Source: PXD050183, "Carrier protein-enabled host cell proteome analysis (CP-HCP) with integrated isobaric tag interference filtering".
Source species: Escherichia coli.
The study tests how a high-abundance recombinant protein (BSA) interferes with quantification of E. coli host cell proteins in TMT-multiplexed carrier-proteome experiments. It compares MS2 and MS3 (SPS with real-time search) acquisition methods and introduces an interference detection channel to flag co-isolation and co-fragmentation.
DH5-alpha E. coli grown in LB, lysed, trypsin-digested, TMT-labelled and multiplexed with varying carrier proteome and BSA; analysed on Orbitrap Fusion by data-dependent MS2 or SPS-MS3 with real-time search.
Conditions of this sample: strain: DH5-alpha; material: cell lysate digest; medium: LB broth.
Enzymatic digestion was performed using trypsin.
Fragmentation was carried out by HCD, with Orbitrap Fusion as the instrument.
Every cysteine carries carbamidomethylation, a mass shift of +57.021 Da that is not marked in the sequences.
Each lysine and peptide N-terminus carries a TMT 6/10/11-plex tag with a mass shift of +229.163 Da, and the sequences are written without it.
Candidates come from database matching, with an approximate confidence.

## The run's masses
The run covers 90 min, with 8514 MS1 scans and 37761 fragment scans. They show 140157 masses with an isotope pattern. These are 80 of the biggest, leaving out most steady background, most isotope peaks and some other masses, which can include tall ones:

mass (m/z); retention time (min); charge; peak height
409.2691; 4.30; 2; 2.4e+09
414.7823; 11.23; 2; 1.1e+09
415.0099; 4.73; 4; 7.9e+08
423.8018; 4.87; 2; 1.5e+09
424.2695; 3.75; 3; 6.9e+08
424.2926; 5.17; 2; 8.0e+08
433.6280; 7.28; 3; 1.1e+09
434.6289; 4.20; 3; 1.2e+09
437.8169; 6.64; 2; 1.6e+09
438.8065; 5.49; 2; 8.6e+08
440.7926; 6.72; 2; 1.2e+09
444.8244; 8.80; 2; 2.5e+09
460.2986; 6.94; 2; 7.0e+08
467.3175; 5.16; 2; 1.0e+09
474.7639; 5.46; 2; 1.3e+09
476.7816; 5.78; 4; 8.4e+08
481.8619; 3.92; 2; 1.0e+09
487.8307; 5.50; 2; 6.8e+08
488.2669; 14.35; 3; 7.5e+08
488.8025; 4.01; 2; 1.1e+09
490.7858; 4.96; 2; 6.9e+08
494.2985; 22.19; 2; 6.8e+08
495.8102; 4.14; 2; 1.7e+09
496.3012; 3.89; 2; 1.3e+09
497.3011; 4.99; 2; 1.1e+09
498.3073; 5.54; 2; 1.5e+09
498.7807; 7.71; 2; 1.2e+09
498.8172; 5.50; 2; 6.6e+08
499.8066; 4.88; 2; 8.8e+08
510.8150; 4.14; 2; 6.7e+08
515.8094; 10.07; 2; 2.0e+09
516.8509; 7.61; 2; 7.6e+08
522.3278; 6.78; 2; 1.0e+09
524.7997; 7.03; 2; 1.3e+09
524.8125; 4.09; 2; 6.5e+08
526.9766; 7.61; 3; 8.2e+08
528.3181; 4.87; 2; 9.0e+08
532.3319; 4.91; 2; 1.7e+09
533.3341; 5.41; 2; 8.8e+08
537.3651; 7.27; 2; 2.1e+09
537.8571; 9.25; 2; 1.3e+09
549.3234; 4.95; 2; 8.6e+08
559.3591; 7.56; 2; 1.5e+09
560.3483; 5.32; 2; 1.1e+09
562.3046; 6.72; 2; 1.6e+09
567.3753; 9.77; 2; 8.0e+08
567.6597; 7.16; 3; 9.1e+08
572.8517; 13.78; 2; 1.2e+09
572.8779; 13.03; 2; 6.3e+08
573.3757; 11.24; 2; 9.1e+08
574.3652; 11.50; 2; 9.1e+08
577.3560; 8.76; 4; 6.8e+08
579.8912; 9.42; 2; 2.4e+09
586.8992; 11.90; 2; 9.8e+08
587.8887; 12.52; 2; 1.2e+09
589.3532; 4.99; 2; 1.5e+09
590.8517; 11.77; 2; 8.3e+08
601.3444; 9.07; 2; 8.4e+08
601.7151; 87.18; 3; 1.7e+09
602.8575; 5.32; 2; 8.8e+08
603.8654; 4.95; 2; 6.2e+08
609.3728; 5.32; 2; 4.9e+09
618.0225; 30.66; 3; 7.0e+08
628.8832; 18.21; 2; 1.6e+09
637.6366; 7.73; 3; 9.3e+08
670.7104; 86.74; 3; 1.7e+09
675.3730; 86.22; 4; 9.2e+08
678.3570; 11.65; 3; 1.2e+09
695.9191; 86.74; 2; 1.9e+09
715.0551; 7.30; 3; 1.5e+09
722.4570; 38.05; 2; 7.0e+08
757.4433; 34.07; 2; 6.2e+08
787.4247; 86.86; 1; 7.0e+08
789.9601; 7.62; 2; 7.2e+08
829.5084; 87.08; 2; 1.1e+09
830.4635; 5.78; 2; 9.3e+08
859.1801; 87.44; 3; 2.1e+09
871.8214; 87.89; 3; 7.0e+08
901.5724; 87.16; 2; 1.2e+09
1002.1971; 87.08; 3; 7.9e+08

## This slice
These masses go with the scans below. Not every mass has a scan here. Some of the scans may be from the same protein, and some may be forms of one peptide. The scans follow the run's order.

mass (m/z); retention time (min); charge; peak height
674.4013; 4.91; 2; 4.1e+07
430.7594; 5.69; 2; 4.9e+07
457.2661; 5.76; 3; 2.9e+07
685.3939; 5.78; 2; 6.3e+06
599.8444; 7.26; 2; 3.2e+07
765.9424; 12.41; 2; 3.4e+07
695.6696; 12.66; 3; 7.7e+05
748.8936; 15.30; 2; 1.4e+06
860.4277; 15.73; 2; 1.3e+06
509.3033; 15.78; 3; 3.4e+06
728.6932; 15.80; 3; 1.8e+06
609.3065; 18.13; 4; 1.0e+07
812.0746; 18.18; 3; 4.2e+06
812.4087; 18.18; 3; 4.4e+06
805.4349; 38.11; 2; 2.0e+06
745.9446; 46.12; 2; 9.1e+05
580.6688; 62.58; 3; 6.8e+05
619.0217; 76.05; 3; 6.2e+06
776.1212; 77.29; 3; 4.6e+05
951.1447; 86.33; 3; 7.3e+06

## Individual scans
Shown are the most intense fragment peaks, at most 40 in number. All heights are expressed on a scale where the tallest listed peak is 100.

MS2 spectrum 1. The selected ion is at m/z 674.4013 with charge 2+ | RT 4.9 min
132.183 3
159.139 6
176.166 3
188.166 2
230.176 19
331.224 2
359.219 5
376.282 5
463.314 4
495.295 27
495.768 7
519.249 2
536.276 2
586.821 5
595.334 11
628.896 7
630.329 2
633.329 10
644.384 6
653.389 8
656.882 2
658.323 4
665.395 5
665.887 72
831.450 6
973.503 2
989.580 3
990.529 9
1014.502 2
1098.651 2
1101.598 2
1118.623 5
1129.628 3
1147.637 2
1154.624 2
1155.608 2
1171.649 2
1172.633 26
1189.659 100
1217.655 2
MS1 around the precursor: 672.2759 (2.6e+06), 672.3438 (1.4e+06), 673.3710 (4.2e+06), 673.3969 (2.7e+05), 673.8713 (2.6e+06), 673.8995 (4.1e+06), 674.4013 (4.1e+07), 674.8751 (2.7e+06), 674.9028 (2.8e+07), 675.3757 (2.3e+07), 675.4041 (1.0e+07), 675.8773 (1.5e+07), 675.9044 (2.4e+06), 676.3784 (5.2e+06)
Matched peaks: {"y1 +K": 376.282, "y2 +S": 463.314, "y6": 989.580, "y6++": 495.295, "b1 +E": 359.219, "b2 +C": 519.249, "b3-NH3": 658.323, "a1": 331.224, "precursor-H2O++": 665.395, "precursor-NH3++": 665.887}
Ranking:
* ECRPLSK, fairly confident, 90%
From: Small ribosomal subunit protein uS17 (rpsQ, P0AG65)

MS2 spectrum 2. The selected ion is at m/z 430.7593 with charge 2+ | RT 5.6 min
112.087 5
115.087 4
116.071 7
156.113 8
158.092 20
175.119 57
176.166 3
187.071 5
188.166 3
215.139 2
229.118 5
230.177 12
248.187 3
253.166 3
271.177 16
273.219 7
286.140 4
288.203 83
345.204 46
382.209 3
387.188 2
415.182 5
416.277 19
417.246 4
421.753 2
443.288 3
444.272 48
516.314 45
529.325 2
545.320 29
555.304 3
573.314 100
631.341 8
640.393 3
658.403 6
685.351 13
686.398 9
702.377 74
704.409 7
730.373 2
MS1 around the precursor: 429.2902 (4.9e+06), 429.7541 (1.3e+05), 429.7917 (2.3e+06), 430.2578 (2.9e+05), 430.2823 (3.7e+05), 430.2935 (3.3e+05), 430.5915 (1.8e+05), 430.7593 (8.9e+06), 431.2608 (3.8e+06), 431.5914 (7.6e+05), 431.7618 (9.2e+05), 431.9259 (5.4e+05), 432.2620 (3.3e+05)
Matched peaks: nothing assigned
Ranking: none found

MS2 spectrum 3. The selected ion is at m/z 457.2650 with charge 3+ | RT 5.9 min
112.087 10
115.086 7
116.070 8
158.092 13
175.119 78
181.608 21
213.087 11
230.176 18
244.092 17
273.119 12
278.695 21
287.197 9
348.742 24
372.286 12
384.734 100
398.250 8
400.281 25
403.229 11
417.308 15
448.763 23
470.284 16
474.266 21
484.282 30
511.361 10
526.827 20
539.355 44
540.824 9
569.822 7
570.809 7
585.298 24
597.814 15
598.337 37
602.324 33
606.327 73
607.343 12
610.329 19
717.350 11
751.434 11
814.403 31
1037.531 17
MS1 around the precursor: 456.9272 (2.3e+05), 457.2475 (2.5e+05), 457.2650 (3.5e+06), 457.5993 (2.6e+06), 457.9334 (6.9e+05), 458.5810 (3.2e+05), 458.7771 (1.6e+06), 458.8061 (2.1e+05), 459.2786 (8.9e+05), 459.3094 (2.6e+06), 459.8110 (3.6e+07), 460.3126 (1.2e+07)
Matched peaks: {"y1 +R": 175.119, "y3 +LD": 403.229, "y4 +A": 474.266, "y5 +Q": 602.324, "y6 +D": 717.350, "y7 +P": 814.403, "b2 +GI": 400.281, "b3++ +R": 278.695, "b5++ +PD": 384.734, "b6++ +Q": 448.763, "b7++ +A": 484.282, "b8++ +L": 540.824, "b9++ +D": 598.337, "y1-NH3": 158.092, "y2-NH3": 273.119, "y5-NH3": 585.298, "b3-NH3": 539.355, "b5-NH3": 751.434, "a2": 372.286, "int PD": 213.087, "int DQ": 244.092, "Imm-R-NH3": 112.087}
Ranking:
* GIRPDQALDR, confident, 99%
From: Protein tas (tas, P0A9T4)

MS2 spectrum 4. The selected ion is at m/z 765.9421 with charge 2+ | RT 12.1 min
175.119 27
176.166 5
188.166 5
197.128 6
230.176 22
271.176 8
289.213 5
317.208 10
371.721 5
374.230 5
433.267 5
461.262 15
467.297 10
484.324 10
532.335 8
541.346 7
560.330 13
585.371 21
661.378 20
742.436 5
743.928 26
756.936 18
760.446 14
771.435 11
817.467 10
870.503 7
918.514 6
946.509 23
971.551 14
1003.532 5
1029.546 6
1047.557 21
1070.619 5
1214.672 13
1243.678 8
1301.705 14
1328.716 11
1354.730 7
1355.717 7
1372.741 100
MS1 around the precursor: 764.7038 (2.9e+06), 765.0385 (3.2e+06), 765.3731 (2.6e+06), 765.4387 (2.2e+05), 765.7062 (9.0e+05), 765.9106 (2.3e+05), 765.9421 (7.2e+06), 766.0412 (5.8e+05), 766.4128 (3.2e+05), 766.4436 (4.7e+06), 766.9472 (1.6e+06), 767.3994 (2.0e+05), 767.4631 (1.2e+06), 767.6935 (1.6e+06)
Matched peaks: {"y1 +R": 175.119, "y4 +PVI": 484.324, "y5 +T": 585.371, "y7 +GE": 771.435, "y8 +V": 870.503, "y9 +T": 971.551, "y10 +V": 1070.619, "y12 +GS": 1214.672, "b1 +S": 317.208, "b2 +G": 374.230, "b3 +S": 461.262, "b4 +V": 560.330, "b5 +T": 661.378, "b6 +V": 760.446, "b7 +G": 817.467, "b8 +E": 946.509, "b9 +T": 1047.557, "b11 +PV": 1243.678, "y2-NH3": 271.176, "y4-NH3": 467.297, "b6-H2O": 742.436, "b9-H2O": 1029.546, "a3": 433.267, "a4": 532.335, "a8": 918.514, "precursor-H2O++": 756.936, "int PV": 197.128}
Ranking:
* SGSVTVGETPVIR, confident, 99%
From: PTS system glucose-specific EIIA component (crr, P69783)

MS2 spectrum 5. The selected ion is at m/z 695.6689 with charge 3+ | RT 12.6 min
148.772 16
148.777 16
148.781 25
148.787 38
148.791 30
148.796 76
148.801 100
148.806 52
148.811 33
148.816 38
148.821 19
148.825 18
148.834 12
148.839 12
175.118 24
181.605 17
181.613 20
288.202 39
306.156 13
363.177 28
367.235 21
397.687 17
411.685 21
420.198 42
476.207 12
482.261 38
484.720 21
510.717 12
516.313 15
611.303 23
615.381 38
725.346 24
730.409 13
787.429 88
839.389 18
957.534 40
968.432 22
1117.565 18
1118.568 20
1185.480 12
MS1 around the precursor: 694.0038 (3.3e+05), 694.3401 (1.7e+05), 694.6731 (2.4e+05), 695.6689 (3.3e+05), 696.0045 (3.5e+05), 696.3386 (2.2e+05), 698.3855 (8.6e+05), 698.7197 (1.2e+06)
Matched peaks: {"y1 +R": 175.118, "y2 +I": 288.202, "y4 +VE": 516.313, "y5 +V": 615.381, "y6 +D": 730.409, "y7 +G": 787.429, "y9 +GI": 957.534, "y10 +C": 1117.565, "b1 +H": 367.235, "b2 +D": 482.261, "b3 +E": 611.303, "b3++": 306.156, "b4 +N": 725.346, "b4++": 363.177, "b5 +N": 839.389, "b5++": 420.198, "b6 +E": 968.432, "b6++": 484.720, "b8 +CG": 1185.480, "b5-NH3++": 411.685, "b6-NH3++": 476.207, "y10 M+1": 1118.568}
Ranking:
* HDENNECGIGDVVEIR, confident, 99%
From: Small ribosomal subunit protein uS17 (rpsQ, P0AG65)

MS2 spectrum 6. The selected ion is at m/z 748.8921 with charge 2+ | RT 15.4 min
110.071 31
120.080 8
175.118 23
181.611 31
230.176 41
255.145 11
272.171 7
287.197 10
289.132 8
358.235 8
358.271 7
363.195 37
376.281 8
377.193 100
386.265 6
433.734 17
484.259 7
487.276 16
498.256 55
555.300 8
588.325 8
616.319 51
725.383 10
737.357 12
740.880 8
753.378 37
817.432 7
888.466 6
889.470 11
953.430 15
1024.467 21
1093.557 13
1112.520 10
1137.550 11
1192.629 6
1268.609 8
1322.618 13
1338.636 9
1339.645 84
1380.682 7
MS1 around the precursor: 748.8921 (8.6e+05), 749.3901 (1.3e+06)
Matched peaks: {"y1 +R": 175.118, "b1 +G": 287.197, "b2 +V": 386.265, "b6": 817.432, "b7 +A": 888.466, "y2-NH3": 289.132, "a2": 358.271, "Imm-F": 120.080}
Ranking:
* GVSNETAFGVMR, leaning, 75%
From: Protein tas (tas, P0A9T4), if the peptide is right

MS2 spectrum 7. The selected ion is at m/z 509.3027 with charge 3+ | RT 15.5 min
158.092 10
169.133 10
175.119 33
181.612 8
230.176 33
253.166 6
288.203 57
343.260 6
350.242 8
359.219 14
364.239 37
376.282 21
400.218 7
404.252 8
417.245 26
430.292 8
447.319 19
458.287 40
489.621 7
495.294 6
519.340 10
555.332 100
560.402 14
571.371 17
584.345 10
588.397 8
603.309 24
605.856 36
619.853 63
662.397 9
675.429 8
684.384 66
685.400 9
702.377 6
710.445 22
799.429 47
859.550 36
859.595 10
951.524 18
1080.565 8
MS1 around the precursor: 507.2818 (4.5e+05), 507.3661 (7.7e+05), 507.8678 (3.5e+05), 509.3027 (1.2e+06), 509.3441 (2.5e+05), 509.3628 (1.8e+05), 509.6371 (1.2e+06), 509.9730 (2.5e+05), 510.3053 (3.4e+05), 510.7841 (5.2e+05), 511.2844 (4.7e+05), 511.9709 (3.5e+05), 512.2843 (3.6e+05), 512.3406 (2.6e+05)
Matched peaks: {"y1 +R": 175.119, "y2 +L": 288.203, "y3 +E": 417.245, "y5 +AD": 603.309, "y6 +V": 702.377, "y7 +P": 799.429, "y7++": 400.218, "y10++ +VLR": 584.345, "b4++": 364.239, "b8++": 555.332, "b9++ +E": 619.853, "y1-NH3": 158.092, "b4-NH3": 710.445, "b5-NH3++": 404.252}
Ranking:
* EVLRPVADELR, confident, 99%
From: Guanosine-5'-triphosphate,3'-diphosphate pyrophosphatase (gppA, Q8XAT5)

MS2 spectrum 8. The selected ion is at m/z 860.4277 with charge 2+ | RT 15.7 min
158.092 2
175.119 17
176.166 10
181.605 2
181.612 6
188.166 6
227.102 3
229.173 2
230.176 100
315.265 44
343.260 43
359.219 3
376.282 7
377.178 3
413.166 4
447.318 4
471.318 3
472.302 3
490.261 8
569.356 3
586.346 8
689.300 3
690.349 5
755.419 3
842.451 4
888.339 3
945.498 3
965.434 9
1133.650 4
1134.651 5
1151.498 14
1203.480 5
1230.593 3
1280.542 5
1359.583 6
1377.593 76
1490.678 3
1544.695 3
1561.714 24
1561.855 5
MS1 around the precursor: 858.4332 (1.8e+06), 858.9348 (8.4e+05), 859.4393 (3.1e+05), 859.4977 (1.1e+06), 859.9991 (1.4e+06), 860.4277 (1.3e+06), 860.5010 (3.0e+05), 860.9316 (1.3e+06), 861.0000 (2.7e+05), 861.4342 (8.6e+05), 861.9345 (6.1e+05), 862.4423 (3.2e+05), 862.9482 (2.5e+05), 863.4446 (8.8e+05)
Matched peaks: {"y1 +R": 175.119, "y3 +SD": 377.178, "y4 +L": 490.261, "y8": 965.434, "y10 +GE": 1151.498, "y11 +E": 1280.542, "y12 +P": 1377.593, "y12++": 689.300, "b5": 755.419, "b6 +S": 842.451, "b9 +MQE": 1230.593, "y1-NH3": 158.092, "y12-H2O": 1359.583, "int PE": 227.102, "int PEGE": 413.166}
Ranking:
* IPEGESMQELSDR, confident, 99%
From: Probable phosphoglycerate mutase GpmB (gpmB, P0A7A3)

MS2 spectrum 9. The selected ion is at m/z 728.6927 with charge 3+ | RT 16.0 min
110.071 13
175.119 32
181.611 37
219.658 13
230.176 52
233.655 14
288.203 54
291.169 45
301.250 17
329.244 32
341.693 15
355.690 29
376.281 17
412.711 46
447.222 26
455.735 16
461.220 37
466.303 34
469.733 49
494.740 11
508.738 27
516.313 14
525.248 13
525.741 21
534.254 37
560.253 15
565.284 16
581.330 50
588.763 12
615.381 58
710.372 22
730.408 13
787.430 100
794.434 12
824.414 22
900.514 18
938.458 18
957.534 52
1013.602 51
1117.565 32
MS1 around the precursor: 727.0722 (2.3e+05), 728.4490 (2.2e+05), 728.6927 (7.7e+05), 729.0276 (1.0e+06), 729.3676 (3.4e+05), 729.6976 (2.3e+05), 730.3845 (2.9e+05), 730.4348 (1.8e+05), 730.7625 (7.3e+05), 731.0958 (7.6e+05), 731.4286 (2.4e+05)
Against scan 5, the neutral mass is about 99.07 Da heavier. Recurring here: scan 5's y1, y2, y4, y5, y6, y7, y9 and y10. Shifted by that mass, divided by the ion's charge: scan 5's b1 to 466.303 (b2 here), b2 to 581.330 (b3 here), b3 to 710.372 (b4 here), b3++ to 355.690 (b4++ here), b4 to 824.414 (b5 here).
Matched peaks: {"y1 +R": 175.119, "y2 +I": 288.203, "y4 +VE": 516.313, "y5 +V": 615.381, "y6 +D": 730.408, "y7 +G": 787.430, "y8 +I": 900.514, "y9 +G": 957.534, "y10 +C": 1117.565, "b1 +V": 329.244, "b2 +H": 466.303, "b2++": 233.655, "b3 +D": 581.330, "b3++": 291.169, "b4 +E": 710.372, "b4++": 355.690, "b5 +N": 824.414, "b5++": 412.711, "b6 +N": 938.458, "b6++": 469.733, "b7++ +E": 534.254, "b6-NH3++": 461.220, "b7-H2O++": 525.248, "b7-NH3++": 525.741, "a1": 301.250, "Imm-H": 110.071}
Ranking:
* VHDENNECGIGDVVEIR, confident, 99%
From: Small ribosomal subunit protein uS17 (rpsQ, P0AG65)

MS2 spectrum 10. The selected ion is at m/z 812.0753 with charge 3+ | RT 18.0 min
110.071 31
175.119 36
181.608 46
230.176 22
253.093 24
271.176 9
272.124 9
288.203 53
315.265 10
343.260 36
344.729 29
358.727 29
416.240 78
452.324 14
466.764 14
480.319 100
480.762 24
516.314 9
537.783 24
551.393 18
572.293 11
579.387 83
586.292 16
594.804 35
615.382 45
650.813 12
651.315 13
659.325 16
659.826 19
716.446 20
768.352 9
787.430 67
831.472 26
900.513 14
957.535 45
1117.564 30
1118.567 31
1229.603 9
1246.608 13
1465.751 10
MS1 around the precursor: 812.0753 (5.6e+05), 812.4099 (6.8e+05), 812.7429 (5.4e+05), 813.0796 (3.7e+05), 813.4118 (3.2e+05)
Against scan 9, the neutral mass is about 250.15 Da heavier. Shared peaks include scan 9's y1, y2, y4, y5, y7, y8, y9 and y10. Shifted by that mass, divided by the ion's charge: scan 9's b1 to 579.387 (b3 here), b2 to 716.446 (b4 here), b2++ to 358.727 (b4++ here), b3 to 831.472 (b5 here), b3++ to 416.240 (b5++ here).
Matched peaks: {"y1 +R": 175.119, "y2 +I": 288.203, "y4 +VE": 516.314, "y5 +V": 615.382, "y7 +GD": 787.430, "y8 +I": 900.513, "y9 +G": 957.535, "y10 +C": 1117.564, "y11 +E": 1246.608, "b1 +L": 343.260, "b2 +H": 480.319, "b3 +V": 579.387, "b4 +H": 716.446, "b4++": 358.727, "b5 +D": 831.472, "b5++": 416.240, "b6++ +E": 480.762, "b7++ +N": 537.783, "b8++ +N": 594.804, "b9++ +E": 659.325, "y2-NH3": 271.176, "y11-NH3": 1229.603, "b8-NH3++": 586.292, "b9-NH3++": 650.813, "a1": 315.265, "a2": 452.324, "a3": 551.393, "int HD": 253.093, "int GDV": 272.124, "Imm-H": 110.071, "b9-NH3++ M+1": 651.315, "b9++ M+1": 659.826, "y10 M+1": 1118.567}
Ranking:
* LHVHDENNECGIGDVVEIR, confident, 99%
From: Small ribosomal subunit protein uS17 (rpsQ, P0AG65)

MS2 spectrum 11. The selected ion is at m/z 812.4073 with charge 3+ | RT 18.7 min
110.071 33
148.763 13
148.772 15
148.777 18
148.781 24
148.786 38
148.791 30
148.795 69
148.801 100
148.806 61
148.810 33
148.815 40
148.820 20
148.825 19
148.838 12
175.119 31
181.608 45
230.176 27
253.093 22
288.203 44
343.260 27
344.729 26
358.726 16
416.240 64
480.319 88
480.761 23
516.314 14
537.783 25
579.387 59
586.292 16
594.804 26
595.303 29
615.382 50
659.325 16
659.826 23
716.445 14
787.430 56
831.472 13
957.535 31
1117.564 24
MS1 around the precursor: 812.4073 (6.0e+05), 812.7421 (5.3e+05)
Matched peaks: {"y1 +R": 175.119, "y2 +I": 288.203, "y4 +VE": 516.314, "y5 +V": 615.382, "y7 +GD": 787.430, "y9 +GI": 957.535, "y10 +C": 1117.564, "b1 +L": 343.260, "b2 +H": 480.319, "b3 +V": 579.387, "b4 +H": 716.445, "b4++": 358.726, "b5 +D": 831.472, "b5++": 416.240, "b6++ +E": 480.761, "b7++ +N": 537.783, "b8++ +N": 594.804, "b9++ +E": 659.325, "b8-NH3++": 586.292, "int HD": 253.093, "Imm-H": 110.071, "b8++ M+1": 595.303, "b9++ M+1": 659.826}
Ranking:
* LHVHDENNECGIGDVVEIR with an M+1 precursor, fairly confident, 85%
From: Small ribosomal subunit protein uS17 (rpsQ, P0AG65)

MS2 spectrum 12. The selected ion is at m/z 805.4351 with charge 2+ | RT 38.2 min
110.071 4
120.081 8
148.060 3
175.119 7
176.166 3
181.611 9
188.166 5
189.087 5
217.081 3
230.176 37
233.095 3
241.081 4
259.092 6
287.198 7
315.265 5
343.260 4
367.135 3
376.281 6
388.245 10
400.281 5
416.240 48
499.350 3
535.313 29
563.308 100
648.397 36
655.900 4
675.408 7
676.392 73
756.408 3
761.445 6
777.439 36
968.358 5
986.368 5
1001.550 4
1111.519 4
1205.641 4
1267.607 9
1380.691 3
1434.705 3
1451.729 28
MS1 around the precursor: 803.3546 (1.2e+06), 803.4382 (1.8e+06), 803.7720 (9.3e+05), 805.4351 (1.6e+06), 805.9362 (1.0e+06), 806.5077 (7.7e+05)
Matched peaks: {"y1 +R": 175.119, "y10": 1111.519, "y12 +GV": 1267.607, "b1 +I": 343.260, "b2 +G": 400.281, "b3 +V": 499.350, "b8": 1001.550, "b10 +FG": 1205.641, "a1": 315.265, "Imm-F": 120.081}
Ranking:
* IGVSNETAFGVMR, leaning, 70%
From: Protein tas (tas, P0A9T4), if the peptide is right

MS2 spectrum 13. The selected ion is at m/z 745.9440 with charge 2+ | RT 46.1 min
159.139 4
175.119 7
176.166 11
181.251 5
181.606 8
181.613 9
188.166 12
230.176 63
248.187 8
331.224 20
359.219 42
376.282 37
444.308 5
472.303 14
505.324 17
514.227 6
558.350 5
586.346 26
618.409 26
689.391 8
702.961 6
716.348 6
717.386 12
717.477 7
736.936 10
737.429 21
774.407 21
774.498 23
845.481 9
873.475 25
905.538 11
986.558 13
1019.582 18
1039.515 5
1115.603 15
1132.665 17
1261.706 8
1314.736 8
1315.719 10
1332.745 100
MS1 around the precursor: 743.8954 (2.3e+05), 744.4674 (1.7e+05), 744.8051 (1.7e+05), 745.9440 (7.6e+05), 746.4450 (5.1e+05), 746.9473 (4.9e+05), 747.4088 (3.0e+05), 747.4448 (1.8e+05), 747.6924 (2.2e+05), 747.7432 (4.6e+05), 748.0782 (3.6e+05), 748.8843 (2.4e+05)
Matched peaks: {"y1 +K": 376.282, "y2 +E": 505.324, "y3 +L": 618.409, "y4 +V": 717.477, "y5 +G": 774.498, "y6 +M": 905.538, "y7 +N": 1019.582, "y8 +L": 1132.665, "b1 +E": 359.219, "b2 +L": 472.303, "b3 +N": 586.346, "b4 +M": 717.386, "b5 +G": 774.407, "b6 +V": 873.475, "b7 +L": 986.558, "b8 +E": 1115.603, "a1": 331.224, "a2": 444.308, "a3": 558.350, "a4": 689.391, "a6": 845.481, "precursor-H2O++": 736.936, "precursor-NH3++": 737.429}
Ranking:
* ELNMGVLEK, confident, 99%
From: Probable phosphoglycerate mutase GpmB (gpmB, P0A7A3)

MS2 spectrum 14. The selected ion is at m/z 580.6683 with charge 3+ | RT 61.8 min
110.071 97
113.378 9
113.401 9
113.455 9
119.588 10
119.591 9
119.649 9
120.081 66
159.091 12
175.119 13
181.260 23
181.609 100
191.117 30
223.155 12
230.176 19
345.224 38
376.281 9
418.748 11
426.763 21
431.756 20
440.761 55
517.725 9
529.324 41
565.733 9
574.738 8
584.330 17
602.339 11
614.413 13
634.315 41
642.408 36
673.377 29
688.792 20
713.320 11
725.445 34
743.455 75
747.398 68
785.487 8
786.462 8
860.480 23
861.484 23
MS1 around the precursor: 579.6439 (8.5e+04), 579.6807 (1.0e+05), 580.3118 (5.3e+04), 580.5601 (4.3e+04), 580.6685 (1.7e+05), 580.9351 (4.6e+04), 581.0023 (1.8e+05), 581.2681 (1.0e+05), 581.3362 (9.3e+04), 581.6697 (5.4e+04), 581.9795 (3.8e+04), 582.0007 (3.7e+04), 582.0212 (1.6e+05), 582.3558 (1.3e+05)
Matched peaks: {"y1 +R": 175.119, "y3 +LG": 345.224, "y6 +SSD": 634.315, "y7 +I": 747.398, "y8 +I": 860.480, "b3 +ELG": 529.324, "b4 +I": 642.408, "b5 +T": 743.455, "b6++ +H": 440.761, "b5-H2O": 725.445, "b6-H2O++": 431.756, "Imm-H": 110.071, "y8 M+1": 861.484}
Ranking:
* ELGITHIISSDLGR, confident, 99%
From: Probable phosphoglycerate mutase GpmB (gpmB, P0A7A3)

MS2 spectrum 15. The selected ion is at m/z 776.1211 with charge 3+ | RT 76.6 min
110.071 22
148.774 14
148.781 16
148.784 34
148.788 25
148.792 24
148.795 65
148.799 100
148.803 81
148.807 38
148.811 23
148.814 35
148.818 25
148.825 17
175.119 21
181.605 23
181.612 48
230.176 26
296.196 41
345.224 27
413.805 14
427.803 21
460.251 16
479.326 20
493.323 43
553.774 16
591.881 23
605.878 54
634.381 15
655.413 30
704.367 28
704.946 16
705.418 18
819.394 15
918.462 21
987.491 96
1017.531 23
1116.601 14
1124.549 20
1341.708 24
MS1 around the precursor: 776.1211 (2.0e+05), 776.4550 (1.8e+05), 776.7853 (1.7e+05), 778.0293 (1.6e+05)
Matched peaks: {"y1 +R": 175.119, "y8": 704.367, "y9 +D": 819.394, "y10 +V": 918.462, "y11 +V": 1017.531, "y12 +V": 1116.601, "y14 +PQ": 1341.708, "b4++": 427.803, "b5++ +M": 493.323, "b7++ +PQ": 605.878, "b8++ +V": 655.413, "b9++ +V": 704.946}
Ranking:
* GKPLMPQVVVDLGSGGTGR, fairly confident, 90%
From: Probable ABC transporter periplasmic-binding protein SapA (sapA, Q47622)

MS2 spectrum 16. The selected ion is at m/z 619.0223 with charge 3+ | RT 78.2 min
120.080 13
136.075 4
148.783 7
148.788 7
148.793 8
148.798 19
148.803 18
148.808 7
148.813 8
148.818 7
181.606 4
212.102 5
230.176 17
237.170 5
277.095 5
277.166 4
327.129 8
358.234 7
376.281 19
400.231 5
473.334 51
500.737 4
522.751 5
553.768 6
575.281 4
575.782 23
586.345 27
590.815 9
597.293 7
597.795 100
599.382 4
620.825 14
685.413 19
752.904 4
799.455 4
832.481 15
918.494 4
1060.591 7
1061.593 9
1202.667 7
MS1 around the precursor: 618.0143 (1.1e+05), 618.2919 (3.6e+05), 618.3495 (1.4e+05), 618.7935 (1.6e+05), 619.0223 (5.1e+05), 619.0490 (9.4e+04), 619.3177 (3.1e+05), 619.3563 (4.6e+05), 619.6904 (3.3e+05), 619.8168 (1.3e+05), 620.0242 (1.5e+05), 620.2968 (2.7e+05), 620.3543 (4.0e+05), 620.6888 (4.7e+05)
Matched peaks: nothing assigned
Ranking: unassigned

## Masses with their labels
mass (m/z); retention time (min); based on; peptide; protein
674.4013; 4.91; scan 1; ECRPLSK; rpsQ
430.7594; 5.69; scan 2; unlabelled; -
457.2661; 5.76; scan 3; GIRPDQALDR; tas
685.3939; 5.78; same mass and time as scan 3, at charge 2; GIRPDQALDR; tas
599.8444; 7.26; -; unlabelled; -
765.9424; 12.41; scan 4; SGSVTVGETPVIR; crr
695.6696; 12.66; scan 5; HDENNECGIGDVVEIR; rpsQ
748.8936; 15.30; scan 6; GVSNETAFGVMR (uncertain); tas, if the peptide is right
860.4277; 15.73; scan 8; IPEGESMQELSDR; gpmB
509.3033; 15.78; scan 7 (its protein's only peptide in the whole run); EVLRPVADELR; gppA (rests on one peptide)
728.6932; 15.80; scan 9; VHDENNECGIGDVVEIR; rpsQ
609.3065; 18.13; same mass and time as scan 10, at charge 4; LHVHDENNECGIGDVVEIR; rpsQ
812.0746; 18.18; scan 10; LHVHDENNECGIGDVVEIR; rpsQ
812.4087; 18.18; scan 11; LHVHDENNECGIGDVVEIR with an M+1 precursor; rpsQ
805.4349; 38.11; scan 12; IGVSNETAFGVMR (uncertain); tas, if the peptide is right
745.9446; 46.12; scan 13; ELNMGVLEK; gpmB
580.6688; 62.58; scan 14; ELGITHIISSDLGR; gpmB
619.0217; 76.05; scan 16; unlabelled; -
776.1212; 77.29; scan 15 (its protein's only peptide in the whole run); GKPLMPQVVVDLGSGGTGR; sapA (rests on one peptide)
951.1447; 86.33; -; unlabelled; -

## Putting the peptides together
- Scans 1, 5, 9, 10 and 11: 4 peptides of Small ribosomal subunit protein uS17 (rpsQ, P0AG65). These scans cover residues 44-69 of its 84 residues.
- Scans 8, 13 and 14: 3 peptides of Probable phosphoglycerate mutase GpmB (gpmB, P0A7A3). These scans cover residues 45-58, 82-90 and 116-128 of its 215 residues.